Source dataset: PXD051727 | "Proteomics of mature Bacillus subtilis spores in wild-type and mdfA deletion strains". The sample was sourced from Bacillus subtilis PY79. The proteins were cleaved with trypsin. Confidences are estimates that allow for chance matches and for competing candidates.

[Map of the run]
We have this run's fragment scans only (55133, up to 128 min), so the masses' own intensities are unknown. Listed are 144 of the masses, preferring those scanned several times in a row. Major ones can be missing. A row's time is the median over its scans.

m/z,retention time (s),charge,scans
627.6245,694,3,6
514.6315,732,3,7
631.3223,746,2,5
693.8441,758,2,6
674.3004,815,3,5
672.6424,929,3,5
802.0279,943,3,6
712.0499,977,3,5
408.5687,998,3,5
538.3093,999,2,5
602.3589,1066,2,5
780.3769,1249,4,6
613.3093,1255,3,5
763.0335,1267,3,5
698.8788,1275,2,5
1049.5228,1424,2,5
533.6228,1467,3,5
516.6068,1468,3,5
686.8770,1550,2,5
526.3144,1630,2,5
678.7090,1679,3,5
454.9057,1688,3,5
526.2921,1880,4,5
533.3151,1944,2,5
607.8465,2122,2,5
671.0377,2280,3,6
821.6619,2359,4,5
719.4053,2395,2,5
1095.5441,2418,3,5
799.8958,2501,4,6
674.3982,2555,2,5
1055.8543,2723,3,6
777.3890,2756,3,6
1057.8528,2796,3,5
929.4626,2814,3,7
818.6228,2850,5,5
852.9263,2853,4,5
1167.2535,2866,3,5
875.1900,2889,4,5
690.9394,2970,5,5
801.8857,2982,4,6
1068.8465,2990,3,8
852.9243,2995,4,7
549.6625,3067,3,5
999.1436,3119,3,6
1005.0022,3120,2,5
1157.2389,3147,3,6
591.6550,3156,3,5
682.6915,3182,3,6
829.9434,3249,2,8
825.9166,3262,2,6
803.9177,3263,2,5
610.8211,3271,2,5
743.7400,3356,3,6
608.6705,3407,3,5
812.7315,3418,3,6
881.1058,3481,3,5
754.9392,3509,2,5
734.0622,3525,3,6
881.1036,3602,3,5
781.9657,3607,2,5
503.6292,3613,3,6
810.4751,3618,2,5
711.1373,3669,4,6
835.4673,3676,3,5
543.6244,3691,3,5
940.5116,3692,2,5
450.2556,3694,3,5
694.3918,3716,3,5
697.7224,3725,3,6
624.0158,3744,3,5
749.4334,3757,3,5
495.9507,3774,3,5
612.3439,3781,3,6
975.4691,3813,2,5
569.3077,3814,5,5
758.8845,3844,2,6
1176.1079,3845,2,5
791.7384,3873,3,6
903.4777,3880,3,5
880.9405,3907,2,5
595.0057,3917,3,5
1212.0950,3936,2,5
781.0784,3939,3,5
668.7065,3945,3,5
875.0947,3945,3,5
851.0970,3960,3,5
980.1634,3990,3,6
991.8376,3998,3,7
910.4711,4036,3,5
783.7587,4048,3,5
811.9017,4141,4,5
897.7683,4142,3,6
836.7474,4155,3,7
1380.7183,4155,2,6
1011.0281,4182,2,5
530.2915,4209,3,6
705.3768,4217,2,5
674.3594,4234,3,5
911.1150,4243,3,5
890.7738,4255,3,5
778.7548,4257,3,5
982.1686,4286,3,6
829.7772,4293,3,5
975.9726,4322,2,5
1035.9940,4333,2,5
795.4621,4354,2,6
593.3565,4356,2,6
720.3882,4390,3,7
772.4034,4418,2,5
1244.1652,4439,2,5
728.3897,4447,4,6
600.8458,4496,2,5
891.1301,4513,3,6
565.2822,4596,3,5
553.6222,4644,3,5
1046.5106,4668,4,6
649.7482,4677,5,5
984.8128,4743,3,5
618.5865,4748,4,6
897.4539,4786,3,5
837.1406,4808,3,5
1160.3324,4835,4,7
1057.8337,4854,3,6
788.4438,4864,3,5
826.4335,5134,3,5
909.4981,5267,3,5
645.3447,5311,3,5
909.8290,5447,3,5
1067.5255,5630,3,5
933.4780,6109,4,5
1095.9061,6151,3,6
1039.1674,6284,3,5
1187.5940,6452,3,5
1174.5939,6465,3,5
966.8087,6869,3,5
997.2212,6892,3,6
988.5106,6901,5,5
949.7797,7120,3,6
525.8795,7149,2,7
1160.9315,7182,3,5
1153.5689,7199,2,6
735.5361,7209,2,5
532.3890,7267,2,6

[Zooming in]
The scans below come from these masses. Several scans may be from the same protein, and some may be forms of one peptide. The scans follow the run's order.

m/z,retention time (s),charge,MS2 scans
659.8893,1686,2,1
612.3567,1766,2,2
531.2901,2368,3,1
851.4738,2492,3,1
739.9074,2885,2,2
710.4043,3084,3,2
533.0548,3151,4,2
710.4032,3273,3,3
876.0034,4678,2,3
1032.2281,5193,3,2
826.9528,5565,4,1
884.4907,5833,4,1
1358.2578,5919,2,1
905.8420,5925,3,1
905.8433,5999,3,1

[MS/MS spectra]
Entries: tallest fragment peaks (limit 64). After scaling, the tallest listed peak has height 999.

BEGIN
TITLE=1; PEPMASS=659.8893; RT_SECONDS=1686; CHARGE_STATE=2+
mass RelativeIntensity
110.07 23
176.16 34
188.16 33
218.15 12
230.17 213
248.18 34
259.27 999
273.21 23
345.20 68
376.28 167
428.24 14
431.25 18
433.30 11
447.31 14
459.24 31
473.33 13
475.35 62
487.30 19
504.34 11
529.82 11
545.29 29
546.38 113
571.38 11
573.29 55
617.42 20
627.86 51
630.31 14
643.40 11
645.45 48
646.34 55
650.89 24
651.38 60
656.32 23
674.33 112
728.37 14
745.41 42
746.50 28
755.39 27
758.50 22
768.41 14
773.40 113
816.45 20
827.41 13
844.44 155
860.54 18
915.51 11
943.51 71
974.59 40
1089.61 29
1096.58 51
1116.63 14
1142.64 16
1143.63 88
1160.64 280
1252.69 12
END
Assignment: (tmt)-DNNTVAVK(tmt)
Est. probability: 0.99
Lower-ranked matches: none found
From: Large ribosomal subunit protein uL6 (rplF, P46898)
Assigned peaks:
230.17	whole tag
345.20	b1
376.28	y1
431.25	a2
459.24	b2
475.35	y2
545.29	a3
546.38	y3
573.29	b3
645.45	y4
646.34	a4
650.89	p-H2O^2
651.38	p-NH3^2
656.32	b4-H2O
674.33	b4
745.41	a5
746.50	y5
755.39	b5-H2O
773.40	b5
816.45	a6
827.41	b6-NH3
844.44	b6
860.54	y6
915.51	a7
943.51	b7
974.59	y7

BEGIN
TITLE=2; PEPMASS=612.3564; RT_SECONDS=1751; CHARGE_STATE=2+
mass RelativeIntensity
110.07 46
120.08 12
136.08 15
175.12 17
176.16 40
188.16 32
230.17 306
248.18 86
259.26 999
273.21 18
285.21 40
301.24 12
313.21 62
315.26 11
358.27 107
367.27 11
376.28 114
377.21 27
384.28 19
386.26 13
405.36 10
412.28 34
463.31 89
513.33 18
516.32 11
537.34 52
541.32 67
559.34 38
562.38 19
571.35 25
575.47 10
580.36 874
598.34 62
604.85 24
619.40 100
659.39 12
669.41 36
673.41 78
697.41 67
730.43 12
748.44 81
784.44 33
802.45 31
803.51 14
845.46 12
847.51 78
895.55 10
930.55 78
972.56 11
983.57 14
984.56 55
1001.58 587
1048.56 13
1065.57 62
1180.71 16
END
Assignment: (tmt)-M(ox)VEGVSK(tmt)
Est. probability: 0.90
Lower-ranked matches: none found
From: Large ribosomal subunit protein uL6 (rplF, P46898)
Assigned peaks:
230.17	whole tag
358.27	y1-H2O
376.28	y1
377.21	b1
412.28	b2-CH4SO
463.31	y2
541.32	b3-CH4SO
562.38	y3
580.36	p-CH4SO^2
598.34	b4-CH4SO
619.40	y4
697.41	b5-CH4SO
730.43	y5-H2O
748.44	y5
784.44	b6-CH4SO
847.51	y6

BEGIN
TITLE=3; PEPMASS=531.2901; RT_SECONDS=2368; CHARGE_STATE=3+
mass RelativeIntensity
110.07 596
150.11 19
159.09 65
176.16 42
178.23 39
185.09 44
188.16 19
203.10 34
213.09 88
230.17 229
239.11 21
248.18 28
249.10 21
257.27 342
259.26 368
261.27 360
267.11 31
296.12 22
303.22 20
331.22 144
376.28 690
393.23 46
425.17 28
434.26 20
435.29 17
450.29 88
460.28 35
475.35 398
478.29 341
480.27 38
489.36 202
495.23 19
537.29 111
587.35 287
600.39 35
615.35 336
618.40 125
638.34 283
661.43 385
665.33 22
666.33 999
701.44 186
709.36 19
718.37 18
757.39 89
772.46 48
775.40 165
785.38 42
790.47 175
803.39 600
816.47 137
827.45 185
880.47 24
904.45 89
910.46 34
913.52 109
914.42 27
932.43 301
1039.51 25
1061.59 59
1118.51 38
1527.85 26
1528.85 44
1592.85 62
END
Assignment: (tmt)-TFHPDM(ox)EIK(tmt)
Est. probability: 0.99
Lower-ranked matches: none found
From: Large ribosomal subunit protein uL6 (rplF, P46898)
Assigned peaks:
110.07	imm. H
230.17	whole tag
303.22	a1
331.22	b1
376.28	y1
450.29	a2
460.28	b2-H2O
478.29	b2
489.36	y2
587.35	a3
600.39	y3-H2O
615.35	b3
618.40	y3
701.44	y4-CH4SO
816.47	y5-CH4SO
880.47	y5
910.46	b6-CH4SO
913.52	y6-CH4SO
1039.51	b7-CH4SO

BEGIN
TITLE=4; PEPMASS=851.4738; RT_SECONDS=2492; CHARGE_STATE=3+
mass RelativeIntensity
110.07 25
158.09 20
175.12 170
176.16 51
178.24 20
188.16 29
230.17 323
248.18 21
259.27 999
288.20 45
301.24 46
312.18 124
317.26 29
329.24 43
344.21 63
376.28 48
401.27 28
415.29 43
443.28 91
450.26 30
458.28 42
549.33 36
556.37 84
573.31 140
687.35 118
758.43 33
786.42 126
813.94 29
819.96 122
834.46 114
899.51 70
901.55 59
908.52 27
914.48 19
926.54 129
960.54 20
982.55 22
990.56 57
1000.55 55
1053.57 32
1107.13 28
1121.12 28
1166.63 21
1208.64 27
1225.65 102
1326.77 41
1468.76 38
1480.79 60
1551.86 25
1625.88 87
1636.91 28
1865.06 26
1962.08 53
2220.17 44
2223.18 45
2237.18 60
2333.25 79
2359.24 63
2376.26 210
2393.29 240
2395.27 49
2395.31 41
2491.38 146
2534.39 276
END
Assignment: (tmt)-VEDNVLTVARPSDQK(tmt)EHR isolated at M+1
Est. probability: 0.99
Lower-ranked matches: none found
From: Large ribosomal subunit protein uL6 (rplF, P46898)
Assigned peaks:
110.07	imm. H
158.09	y1-NH3
175.12	y1
230.17	whole tag
301.24	a1
312.18	y2
329.24	b1
458.28	b2
573.31	b3
687.35	b4
758.43	a5
786.42	b5
899.51	b6
914.48	internal-PSDQK(tmt)E
926.54	y5
982.55	b7-H2O
1000.55	b7
1208.64	y8-NH3
1225.65	y8
1326.77	b10
1551.86	y11
1625.88	b13
1865.06	y14
1962.08	y15-NH3
2223.18	y17

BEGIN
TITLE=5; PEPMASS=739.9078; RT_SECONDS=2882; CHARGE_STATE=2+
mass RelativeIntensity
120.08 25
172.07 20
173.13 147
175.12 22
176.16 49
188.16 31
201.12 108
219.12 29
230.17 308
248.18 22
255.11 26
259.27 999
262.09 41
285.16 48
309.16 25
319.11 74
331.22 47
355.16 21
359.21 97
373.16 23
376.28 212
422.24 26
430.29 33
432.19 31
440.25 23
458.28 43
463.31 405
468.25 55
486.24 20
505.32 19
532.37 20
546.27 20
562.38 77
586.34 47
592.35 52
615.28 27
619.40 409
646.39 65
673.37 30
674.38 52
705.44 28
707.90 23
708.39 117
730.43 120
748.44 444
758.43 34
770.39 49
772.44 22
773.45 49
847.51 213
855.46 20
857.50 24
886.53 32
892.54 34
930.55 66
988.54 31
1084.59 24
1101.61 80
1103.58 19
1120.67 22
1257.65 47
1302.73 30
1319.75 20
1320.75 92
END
Compared with scan 2, this peptide measures about 255.10 Da heavier. Recurring here: scan 2's y1, y2, y3, y4, y5 and y6.
Assignment: SLLGNM(ox)VEGVSK(tmt)
Est. probability: 0.99
Lower-ranked matches: none found
From: Large ribosomal subunit protein uL6 (rplF, P46898)
Assigned peaks:
172.07	internal-GN
173.13	a2
201.12	b2
230.17	whole tag
262.09	internal-NM(ox)
285.16	internal-LGN
319.11	internal-GNM(ox)
376.28	y1
432.19	internal-LGNM(ox)
463.31	y2
468.25	b5-NH3
562.38	y3
615.28	b6-NH3
619.40	y4
730.43	y5-H2O
748.44	y5
847.51	y6
930.55	y7-CH4SO
1101.61	y9-CH4SO

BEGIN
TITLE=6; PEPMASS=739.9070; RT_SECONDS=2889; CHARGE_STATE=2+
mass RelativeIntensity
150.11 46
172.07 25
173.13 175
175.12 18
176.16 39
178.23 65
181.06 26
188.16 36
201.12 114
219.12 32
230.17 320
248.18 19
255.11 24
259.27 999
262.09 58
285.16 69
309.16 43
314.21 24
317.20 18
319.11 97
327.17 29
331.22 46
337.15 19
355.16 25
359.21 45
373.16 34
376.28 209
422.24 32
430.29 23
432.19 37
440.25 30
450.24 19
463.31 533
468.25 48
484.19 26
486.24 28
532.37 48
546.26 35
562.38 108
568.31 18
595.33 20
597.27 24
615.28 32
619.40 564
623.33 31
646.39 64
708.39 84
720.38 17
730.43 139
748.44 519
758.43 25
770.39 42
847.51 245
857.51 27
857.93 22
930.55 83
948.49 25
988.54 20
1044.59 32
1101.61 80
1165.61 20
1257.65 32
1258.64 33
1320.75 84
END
Same precursor as scan 5 and at about the same time. Recurring here: scan 5's b2, y1, y2, y3, y4, y5 and y6.
Assignment: SLLGNM(ox)VEGVSK(tmt)
Est. probability: 0.99
Lower-ranked matches: none found
From: Large ribosomal subunit protein uL6 (rplF, P46898)
Assigned peaks:
172.07	internal-GN
173.13	a2
201.12	b2
230.17	whole tag
262.09	internal-NM(ox)
285.16	internal-LGN
314.21	b3
319.11	internal-GNM(ox)
376.28	y1
432.19	internal-LGNM(ox)
463.31	y2
468.25	b5-NH3
562.38	y3
568.31	b6-CH4SO
615.28	b6-NH3
619.40	y4
730.43	y5-H2O
748.44	y5
847.51	y6
930.55	y7-CH4SO
1044.59	y8-CH4SO
1101.61	y9-CH4SO
1165.61	y9

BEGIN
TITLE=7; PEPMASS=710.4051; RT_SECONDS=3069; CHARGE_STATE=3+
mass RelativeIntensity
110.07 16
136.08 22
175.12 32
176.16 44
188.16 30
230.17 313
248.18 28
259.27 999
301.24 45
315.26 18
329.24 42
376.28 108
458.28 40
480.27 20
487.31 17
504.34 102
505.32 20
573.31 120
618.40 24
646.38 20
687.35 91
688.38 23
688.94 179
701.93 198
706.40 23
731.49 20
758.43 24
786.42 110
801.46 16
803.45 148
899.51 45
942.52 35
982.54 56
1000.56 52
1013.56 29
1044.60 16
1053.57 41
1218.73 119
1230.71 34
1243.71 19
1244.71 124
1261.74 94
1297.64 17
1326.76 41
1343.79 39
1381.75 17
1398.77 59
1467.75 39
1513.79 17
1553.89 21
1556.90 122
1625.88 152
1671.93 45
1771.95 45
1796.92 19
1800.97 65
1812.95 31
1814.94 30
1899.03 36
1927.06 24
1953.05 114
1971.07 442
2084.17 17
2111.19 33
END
Assignment: (tmt)-VEDNVLTVARPSDQK(tmt)
Est. probability: 0.99
Lower-ranked matches: none found
From: Large ribosomal subunit protein uL6 (rplF, P46898)
Assigned peaks:
230.17	whole tag
301.24	a1
329.24	b1
376.28	y1
458.28	b2
487.31	y2-NH3
504.34	y2
573.31	b3
687.35	b4
688.38	y4-H2O
706.40	y4
758.43	a5
786.42	b5
803.45	y5
899.51	b6
942.52	y6-NH3
982.54	b7-H2O
1000.56	b7
1013.56	y7-NH3
1230.71	y9
1326.76	b10
1343.79	y10
1556.90	y12
1625.88	b13
1671.93	y13
1800.97	y14

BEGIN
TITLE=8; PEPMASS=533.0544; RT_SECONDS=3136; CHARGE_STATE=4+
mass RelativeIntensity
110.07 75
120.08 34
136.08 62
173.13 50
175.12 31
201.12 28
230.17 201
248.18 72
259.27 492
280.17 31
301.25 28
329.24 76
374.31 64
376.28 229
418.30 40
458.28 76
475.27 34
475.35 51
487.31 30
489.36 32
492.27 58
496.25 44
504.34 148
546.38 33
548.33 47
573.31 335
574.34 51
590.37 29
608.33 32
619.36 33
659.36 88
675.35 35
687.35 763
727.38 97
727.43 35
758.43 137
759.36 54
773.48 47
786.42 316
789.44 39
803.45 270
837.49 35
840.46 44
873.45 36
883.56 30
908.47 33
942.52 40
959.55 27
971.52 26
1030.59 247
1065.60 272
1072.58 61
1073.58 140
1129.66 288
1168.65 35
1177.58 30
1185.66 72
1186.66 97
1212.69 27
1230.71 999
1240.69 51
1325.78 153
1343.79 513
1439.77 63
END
The same neutral mass as scan 7, in a different charge state. The peaks in common include scan 7's b3, b4, b5, y1, y2, y5, y9 and y10.
Assignment: (tmt)-VEDNVLTVARPSDQK(tmt)
Est. probability: 0.99
Lower-ranked matches: none found
From: Large ribosomal subunit protein uL6 (rplF, P46898)
Assigned peaks:
173.13	internal-TV-CO
201.12	internal-TV
230.17	whole tag
301.25	a1
329.24	b1
376.28	y1
458.28	b2
487.31	y2-NH3
504.34	y2
573.31	b3
619.36	y3
659.36	a4
687.35	b4
758.43	a5
786.42	b5
803.45	y5
942.52	y6-NH3
959.55	y6
1030.59	y7
1129.66	y8
1212.69	y9-H2O
1230.71	y9
1325.78	y10-H2O
1343.79	y10

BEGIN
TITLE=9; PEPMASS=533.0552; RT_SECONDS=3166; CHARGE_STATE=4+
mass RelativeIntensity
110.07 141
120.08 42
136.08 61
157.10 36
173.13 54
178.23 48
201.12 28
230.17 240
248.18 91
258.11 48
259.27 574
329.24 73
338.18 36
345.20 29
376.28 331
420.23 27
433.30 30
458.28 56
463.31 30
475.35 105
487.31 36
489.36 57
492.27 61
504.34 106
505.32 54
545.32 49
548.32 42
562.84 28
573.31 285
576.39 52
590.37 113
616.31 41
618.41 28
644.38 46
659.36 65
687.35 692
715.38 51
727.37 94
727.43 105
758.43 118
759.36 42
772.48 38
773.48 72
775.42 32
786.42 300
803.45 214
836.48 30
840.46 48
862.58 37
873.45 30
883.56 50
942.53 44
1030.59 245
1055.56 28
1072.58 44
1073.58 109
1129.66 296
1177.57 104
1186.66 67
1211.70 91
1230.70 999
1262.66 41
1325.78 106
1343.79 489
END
Same neutral mass as scan 7, in a different charge state, but 2 min later. Shared peaks include that scan's b3, b4, b5, y1, y2, y5, y9 and y10.
Assignment: (tmt)-VEDNVLTVARPSDQK(tmt)
Est. probability: 0.99
Lower-ranked matches: none found
From: Large ribosomal subunit protein uL6 (rplF, P46898)
Assigned peaks:
173.13	internal-TV-CO
201.12	internal-TV
230.17	whole tag
329.24	b1
376.28	y1
458.28	b2
487.31	y2-NH3
504.34	y2
545.32	a3
573.31	b3
659.36	a4
687.35	b4
758.43	a5
786.42	b5
803.45	y5
942.53	y6-NH3
1030.59	y7
1129.66	y8
1230.70	y9
1325.78	y10-H2O
1343.79	y10

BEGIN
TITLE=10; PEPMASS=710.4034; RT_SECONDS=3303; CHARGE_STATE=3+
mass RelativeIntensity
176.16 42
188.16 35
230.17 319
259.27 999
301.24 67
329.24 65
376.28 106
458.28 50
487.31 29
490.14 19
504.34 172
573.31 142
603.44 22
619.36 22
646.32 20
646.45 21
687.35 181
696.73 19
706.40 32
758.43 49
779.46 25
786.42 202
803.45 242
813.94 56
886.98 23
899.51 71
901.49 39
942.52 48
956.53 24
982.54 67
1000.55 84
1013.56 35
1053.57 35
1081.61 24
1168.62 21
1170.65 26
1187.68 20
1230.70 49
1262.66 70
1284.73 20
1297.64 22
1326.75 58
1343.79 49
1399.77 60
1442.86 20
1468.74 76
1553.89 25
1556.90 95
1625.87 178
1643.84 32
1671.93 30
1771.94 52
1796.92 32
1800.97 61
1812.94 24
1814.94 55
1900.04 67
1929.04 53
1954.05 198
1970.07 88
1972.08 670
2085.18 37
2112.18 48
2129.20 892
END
Same neutral mass as scan 8, in a different charge state, but 3 min later. Recurring here: that scan's b4, b5, y1, y2, y3, y5, y9 and y10.
Assignment: (tmt)-VEDNVLTVARPSDQK(tmt)
Est. probability: 0.99
Lower-ranked matches: none found
From: Large ribosomal subunit protein uL6 (rplF, P46898)
Assigned peaks:
230.17	whole tag
301.24	a1
329.24	b1
376.28	y1
458.28	b2
487.31	y2-NH3
504.34	y2
573.31	b3
619.36	y3
687.35	b4
706.40	y4
758.43	a5
786.42	b5
803.45	y5
899.51	b6
942.52	y6-NH3
982.54	b7-H2O
1000.55	b7
1013.56	y7-NH3
1081.61	b8-H2O
1170.65	b9
1230.70	y9
1326.75	b10
1343.79	y10
1442.86	y11
1556.90	y12
1625.87	b13
1671.93	y13
1800.97	y14
2129.20	p

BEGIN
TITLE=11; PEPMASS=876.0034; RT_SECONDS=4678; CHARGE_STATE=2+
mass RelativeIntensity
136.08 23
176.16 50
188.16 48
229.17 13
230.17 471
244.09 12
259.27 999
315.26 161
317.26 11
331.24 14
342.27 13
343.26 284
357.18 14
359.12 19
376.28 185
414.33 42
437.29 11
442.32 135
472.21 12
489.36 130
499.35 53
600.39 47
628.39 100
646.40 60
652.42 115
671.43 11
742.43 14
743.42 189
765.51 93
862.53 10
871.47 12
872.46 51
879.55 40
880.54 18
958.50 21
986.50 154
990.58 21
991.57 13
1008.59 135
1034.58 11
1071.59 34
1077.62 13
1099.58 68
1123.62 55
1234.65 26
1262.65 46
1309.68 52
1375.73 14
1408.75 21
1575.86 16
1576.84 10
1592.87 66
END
Assignment: no confident match

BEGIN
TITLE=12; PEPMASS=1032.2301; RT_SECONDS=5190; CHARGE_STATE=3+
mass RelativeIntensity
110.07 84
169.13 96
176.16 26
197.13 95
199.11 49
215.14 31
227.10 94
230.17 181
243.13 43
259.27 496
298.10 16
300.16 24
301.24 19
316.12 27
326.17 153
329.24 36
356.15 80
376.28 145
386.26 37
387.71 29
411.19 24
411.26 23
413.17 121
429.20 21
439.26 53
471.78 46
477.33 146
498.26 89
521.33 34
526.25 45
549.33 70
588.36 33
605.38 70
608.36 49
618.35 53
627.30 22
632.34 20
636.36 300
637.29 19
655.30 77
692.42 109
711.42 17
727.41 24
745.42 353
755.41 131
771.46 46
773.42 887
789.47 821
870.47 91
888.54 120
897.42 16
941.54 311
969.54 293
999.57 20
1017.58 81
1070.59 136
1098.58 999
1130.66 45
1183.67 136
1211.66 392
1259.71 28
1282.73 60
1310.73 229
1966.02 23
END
Assignment: (tmt)-VGYSHPVEIVPEEGIEIEVPSQTK(tmt)
Est. probability: 0.99
Lower-ranked matches: none found
From: Large ribosomal subunit protein uL6 (rplF, P46898)
Assigned peaks:
110.07	imm. H
169.13	internal-PV-CO
197.13	internal-PV
199.11	internal-PE-CO
215.14	internal-EI-CO
227.10	internal-PE
230.17	whole tag
243.13	internal-EI
298.10	internal-EEG-H2O
300.16	internal-EGI
301.24	a1
316.12	internal-EEG
326.17	internal-PVE
329.24	b1
356.15	internal-PEE
376.28	y1
386.26	b2
413.17	internal-PEEG
429.20	internal-EEGI
439.26	internal-PVEI
477.33	y2
521.33	a3
526.25	internal-PEEGI
549.33	b3
588.36	y3-NH3
605.38	y3
608.36	a4
618.35	b4-H2O
636.36	b4
655.30	internal-PEEGIE
692.42	y4
745.42	a5
755.41	b5-H2O
771.46	y5-H2O
773.42	b5
789.47	y5
870.47	b6
888.54	y6
941.54	a7
969.54	b7
999.57	y7-H2O
1017.58	y7
1070.59	a8
1098.58	b8
1130.66	y8
1183.67	a9
1211.66	b9
1259.71	y9
1282.73	a10
1310.73	b10

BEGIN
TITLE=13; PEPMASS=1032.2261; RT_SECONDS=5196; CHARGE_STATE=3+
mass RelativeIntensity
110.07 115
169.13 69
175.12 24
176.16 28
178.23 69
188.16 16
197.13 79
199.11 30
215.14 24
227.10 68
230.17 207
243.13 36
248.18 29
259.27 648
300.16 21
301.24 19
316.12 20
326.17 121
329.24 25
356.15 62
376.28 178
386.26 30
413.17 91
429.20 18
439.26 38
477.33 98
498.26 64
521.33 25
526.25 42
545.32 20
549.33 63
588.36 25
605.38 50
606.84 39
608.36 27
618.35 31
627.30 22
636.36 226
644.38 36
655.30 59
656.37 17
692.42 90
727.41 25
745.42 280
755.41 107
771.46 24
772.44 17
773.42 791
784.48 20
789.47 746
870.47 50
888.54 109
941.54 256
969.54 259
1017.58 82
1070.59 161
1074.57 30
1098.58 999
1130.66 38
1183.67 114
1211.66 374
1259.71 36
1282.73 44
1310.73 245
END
Same precursor as scan 12 and at about the same time. The peaks in common include that scan's y2, y3, y4, y5, y6, y7, y8 and y9.
Assignment: (tmt)-VGYSHPVEIVPEEGIEIEVPSQTK(tmt)
Est. probability: 0.99
Lower-ranked matches: none found
From: Large ribosomal subunit protein uL6 (rplF, P46898)
Assigned peaks:
110.07	imm. H
169.13	internal-PV-CO
197.13	internal-PV
199.11	internal-PE-CO
215.14	internal-EI-CO
227.10	internal-PE
230.17	whole tag
243.13	internal-EI
300.16	internal-EGI
301.24	a1
316.12	internal-EEG
326.17	internal-PVE
329.24	b1
356.15	internal-PEE
376.28	y1
386.26	b2
413.17	internal-PEEG
429.20	internal-EEGI
439.26	internal-PVEI
477.33	y2
521.33	a3
526.25	internal-PEEGI
549.33	b3
588.36	y3-NH3
605.38	y3
608.36	a4
618.35	b4-H2O
636.36	b4
655.30	internal-PEEGIE
692.42	y4
745.42	a5
755.41	b5-H2O
771.46	y5-H2O
772.44	y5-NH3
773.42	b5
789.47	y5
870.47	b6
888.54	y6
941.54	a7
969.54	b7
1017.58	y7
1070.59	a8
1098.58	b8
1130.66	y8
1183.67	a9
1211.66	b9
1259.71	y9
1282.73	a10
1310.73	b10

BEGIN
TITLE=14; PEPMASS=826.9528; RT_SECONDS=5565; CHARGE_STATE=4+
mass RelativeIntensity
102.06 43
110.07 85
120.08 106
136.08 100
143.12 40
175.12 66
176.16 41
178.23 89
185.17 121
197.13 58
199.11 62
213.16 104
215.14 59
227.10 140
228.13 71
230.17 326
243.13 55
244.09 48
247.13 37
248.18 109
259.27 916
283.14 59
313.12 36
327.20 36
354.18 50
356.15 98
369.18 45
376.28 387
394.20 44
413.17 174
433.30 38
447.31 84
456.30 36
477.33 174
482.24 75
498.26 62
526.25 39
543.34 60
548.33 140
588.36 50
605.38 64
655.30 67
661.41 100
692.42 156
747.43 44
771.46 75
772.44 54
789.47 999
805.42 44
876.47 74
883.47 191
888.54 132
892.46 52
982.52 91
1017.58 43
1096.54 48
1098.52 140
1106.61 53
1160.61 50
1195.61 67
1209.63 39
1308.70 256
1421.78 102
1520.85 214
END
Against scan 12, the neutral mass is about 210.11 Da heavier. Shared peaks include that scan's y1, y2, y3, y4, y5, y6 and y7. Moved by the same mass: that scan's b8 to 1308.70 (b12 here), b9 to 1421.78 (b13 here), b10 to 1520.85 (b14 here).
Assignment: LVLNVGYSHPVEIVPEEGIEIEVPSQTK(tmt)
Est. probability: 0.90
Lower-ranked matches: none found
From: Large ribosomal subunit protein uL6 (rplF, P46898)
Assigned peaks:
102.06	imm. E
110.07	imm. H
136.08	imm. Y
185.17	a2
197.13	internal-PV
199.11	internal-PE-CO
213.16	b2
215.14	internal-EI-CO
227.10	internal-PE
228.13	internal-LN
230.17	whole tag
243.13	internal-EI
327.20	internal-VLN
356.15	internal-PEE
376.28	y1
413.17	internal-PEEG
477.33	y2
526.25	internal-PEEGI
588.36	y3-NH3
605.38	y3
655.30	internal-PEEGIE
692.42	y4
771.46	y5-H2O
772.44	y5-NH3
789.47	y5
888.54	y6
1017.58	y7
1308.70	b12
1421.78	b13
1520.85	b14

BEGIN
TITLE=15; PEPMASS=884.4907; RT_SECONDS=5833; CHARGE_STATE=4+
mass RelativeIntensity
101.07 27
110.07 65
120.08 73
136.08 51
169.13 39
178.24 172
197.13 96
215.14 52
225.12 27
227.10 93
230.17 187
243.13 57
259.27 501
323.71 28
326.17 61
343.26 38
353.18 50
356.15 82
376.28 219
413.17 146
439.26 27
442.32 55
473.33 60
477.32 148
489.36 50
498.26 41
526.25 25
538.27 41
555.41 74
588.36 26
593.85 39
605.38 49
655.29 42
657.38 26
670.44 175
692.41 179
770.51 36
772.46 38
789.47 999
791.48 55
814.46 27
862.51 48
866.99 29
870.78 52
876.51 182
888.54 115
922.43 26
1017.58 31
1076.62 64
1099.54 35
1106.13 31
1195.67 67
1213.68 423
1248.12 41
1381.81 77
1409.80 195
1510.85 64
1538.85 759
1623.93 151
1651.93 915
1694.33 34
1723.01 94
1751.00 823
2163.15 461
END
Compared with scan 14, this peptide measures about 230.15 Da heavier. Recurring here: scan 14's y1, y2, y3, y4, y5, y6 and y7. Shifted by that mass: scan 14's b12 to 1538.85, b13 to 1651.93, b14 to 1751.00.
Assignment: (tmt)-LVLN(deam)VGYSHPVEIVPEEGIEIEVPSQTK(tmt)
Est. probability: 0.99
Lower-ranked matches: none found
From: Large ribosomal subunit protein uL6 (rplF, P46898)
Assigned peaks:
101.07	imm. Q
110.07	imm. H
136.08	imm. Y
169.13	internal-PV-CO
197.13	internal-PV
215.14	internal-EI-CO
225.12	internal-EI-H2O
227.10	internal-PE
230.17	whole tag
243.13	internal-EI
326.17	internal-PVE
343.26	b1
356.15	internal-PEE
376.28	y1
413.17	internal-PEEG
439.26	internal-PVEI
442.32	b2
477.32	y2
526.25	internal-PEEGI
555.41	b3
588.36	y3-NH3
605.38	y3
655.29	internal-PEEGIE
670.44	b4
692.41	y4
789.47	y5
866.99	b14-H2O^2
888.54	y6
1017.58	y7
1076.62	b8
1195.67	b9-H2O
1213.68	b9
1381.81	a11
1409.80	b11
1510.85	a12
1538.85	b12
1623.93	a13
1651.93	b13
1723.01	a14
1751.00	b14
2163.15	b18

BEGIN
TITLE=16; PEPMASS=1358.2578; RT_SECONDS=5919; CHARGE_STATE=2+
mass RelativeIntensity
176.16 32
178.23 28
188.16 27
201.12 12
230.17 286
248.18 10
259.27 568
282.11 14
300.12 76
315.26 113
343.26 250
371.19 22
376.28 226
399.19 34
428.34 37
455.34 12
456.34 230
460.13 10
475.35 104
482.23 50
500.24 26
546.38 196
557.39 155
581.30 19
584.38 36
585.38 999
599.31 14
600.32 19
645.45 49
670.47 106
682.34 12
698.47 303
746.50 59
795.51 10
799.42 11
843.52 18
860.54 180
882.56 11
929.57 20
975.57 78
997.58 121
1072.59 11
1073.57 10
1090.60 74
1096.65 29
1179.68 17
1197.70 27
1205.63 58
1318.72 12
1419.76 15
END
Relative to scan 1, the neutral mass is about 1396.74 Da heavier. The peaks in common include scan 1's y1, y2, y3, y4, y5 and y6.
Assignment: (tmt)-LLEIPSDVTVTLN(deam)DN(deam)NTVAVK(tmt)
Est. probability: 0.95
Lower-ranked matches: none found
From: Large ribosomal subunit protein uL6 (rplF, P46898)
Assigned peaks:
201.12	internal-VT
230.17	whole tag
282.11	internal-PSD-H2O
300.12	internal-PSD
315.26	a1
343.26	b1
376.28	y1
399.19	internal-PSDV
428.34	a2
456.34	b2
460.13	internal-N(deam)DN(deam)N
475.35	y2
500.24	internal-PSDVT
546.38	y3
557.39	a3
585.38	b3
599.31	internal-PSDVTV
645.45	y4
670.47	a4
698.47	b4
746.50	y5
795.51	b5
843.52	y6-NH3
860.54	y6
882.56	b6
975.57	y7
997.58	b7
1072.59	y8-H2O
1073.57	y8-NH3
1090.60	y8
1096.65	b8
1179.68	b9-H2O
1197.70	b9
1205.63	y9
1419.76	y11

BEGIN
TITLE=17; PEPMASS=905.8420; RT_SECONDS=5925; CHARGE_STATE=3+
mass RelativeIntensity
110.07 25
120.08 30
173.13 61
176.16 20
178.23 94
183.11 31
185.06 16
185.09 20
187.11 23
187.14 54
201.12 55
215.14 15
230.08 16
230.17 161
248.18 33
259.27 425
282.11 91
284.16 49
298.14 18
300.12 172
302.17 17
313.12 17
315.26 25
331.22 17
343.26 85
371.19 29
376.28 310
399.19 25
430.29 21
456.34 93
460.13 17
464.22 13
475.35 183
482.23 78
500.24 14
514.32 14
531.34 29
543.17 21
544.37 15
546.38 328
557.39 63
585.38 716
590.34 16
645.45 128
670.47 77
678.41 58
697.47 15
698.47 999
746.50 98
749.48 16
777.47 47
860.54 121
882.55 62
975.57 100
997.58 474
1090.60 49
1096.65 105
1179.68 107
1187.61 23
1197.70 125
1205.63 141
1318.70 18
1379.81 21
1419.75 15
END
The same neutral mass as scan 16, in a different charge state and at about the same time. Recurring here: that scan's y3, y4, y5, y6, y7, y8, y9 and y11.
Assignment: (tmt)-LLEIPSDVTVTLN(deam)DN(deam)NTVAVK(tmt)
Est. probability: 0.95
Lower-ranked matches: none found
From: Large ribosomal subunit protein uL6 (rplF, P46898)
Assigned peaks:
173.13	internal-VT-CO
183.11	internal-VT-H2O
185.09	internal-PS
187.14	internal-TL-CO
201.12	internal-VT
215.14	internal-TL
230.08	internal-N(deam)N
230.17	whole tag
282.11	internal-PSD-H2O
284.16	internal-TVT-H2O
300.12	internal-PSD
302.17	internal-TVT
315.26	a1
343.26	b1
376.28	y1
399.19	internal-PSDV
456.34	b2
460.13	internal-N(deam)DN(deam)N
475.35	y2
500.24	internal-PSDVT
546.38	y3
557.39	a3
585.38	b3
645.45	y4
670.47	a4
698.47	b4
746.50	y5
860.54	y6
882.55	b6
975.57	y7
997.58	b7
1090.60	y8
1096.65	b8
1179.68	b9-H2O
1187.61	y9-H2O
1197.70	b9
1205.63	y9
1318.70	y10
1379.81	b11-H2O
1419.75	y11

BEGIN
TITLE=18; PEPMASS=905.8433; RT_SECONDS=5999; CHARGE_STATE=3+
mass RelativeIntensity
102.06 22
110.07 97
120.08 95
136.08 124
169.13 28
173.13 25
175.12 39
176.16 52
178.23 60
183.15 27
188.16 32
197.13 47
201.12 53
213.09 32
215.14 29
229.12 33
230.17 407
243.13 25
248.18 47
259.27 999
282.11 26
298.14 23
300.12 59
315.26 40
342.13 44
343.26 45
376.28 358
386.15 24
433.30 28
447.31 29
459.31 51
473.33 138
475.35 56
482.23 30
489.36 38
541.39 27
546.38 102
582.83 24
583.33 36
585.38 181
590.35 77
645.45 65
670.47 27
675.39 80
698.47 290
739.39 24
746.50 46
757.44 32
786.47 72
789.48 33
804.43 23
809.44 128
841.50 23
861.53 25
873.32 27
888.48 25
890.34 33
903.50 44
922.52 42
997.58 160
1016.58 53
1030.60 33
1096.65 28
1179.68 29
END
Assignment: (tmt)-LLEIPSDVTVTLNDNN(deam)TVAVK(tmt) isolated at M+1
Est. probability: 0.40
Lower-ranked matches: (tmt)-LLEIPSDVTVTLN(deam)DNN(deam)TVAVK(tmt) [0.25]; (tmt)-LLEIPSDVTVTLNDN(deam)N(deam)TVAVK(tmt) [0.15]
From: Large ribosomal subunit protein uL6 (rplF, P46898)
Assigned peaks (top candidate):
102.06	imm. E
230.17	whole tag
282.11	internal-PSD-H2O
300.12	internal-PSD
315.26	a1
343.26	b1
376.28	y1
475.35	y2
546.38	y3
585.38	b3
645.45	y4
670.47	a4
698.47	b4
746.50	y5
861.53	y6
997.58	b7
1096.65	b8
1179.68	b9-H2O

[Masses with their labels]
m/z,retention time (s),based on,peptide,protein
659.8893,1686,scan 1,(tmt)-DNNTVAVK(tmt),rplF
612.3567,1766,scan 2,(tmt)-M(ox)VEGVSK(tmt),rplF
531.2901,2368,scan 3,(tmt)-TFHPDM(ox)EIK(tmt),rplF
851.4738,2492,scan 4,(tmt)-VEDNVLTVARPSDQK(tmt)EHR isolated at M+1,rplF
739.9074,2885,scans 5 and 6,SLLGNM(ox)VEGVSK(tmt),rplF
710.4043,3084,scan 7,(tmt)-VEDNVLTVARPSDQK(tmt),rplF
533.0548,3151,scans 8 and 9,(tmt)-VEDNVLTVARPSDQK(tmt),rplF
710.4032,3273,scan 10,(tmt)-VEDNVLTVARPSDQK(tmt),rplF
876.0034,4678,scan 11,unknown,-
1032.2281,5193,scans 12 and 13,(tmt)-VGYSHPVEIVPEEGIEIEVPSQTK(tmt),rplF
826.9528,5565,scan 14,LVLNVGYSHPVEIVPEEGIEIEVPSQTK(tmt),rplF
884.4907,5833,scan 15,(tmt)-LVLN(deam)VGYSHPVEIVPEEGIEIEVPSQTK(tmt),rplF
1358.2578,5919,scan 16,(tmt)-LLEIPSDVTVTLN(deam)DN(deam)NTVAVK(tmt),rplF
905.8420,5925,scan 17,(tmt)-LLEIPSDVTVTLN(deam)DN(deam)NTVAVK(tmt),rplF
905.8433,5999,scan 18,(tmt)-LLEIPSDVTVTLNDNN(deam)TVAVK(tmt) isolated at M+1 (modification uncertain),rplF

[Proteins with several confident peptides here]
- Scans 1, 2, 3, 4, 5, 6, 7, 8, 9, 10, 12, 13, 14, 15, 16, 17 and 18: 9 peptides of Large ribosomal subunit protein uL6 (rplF, P46898). These scans cover residues 8-28, 37-63, 71-82 and 104-131 of its 179 residues.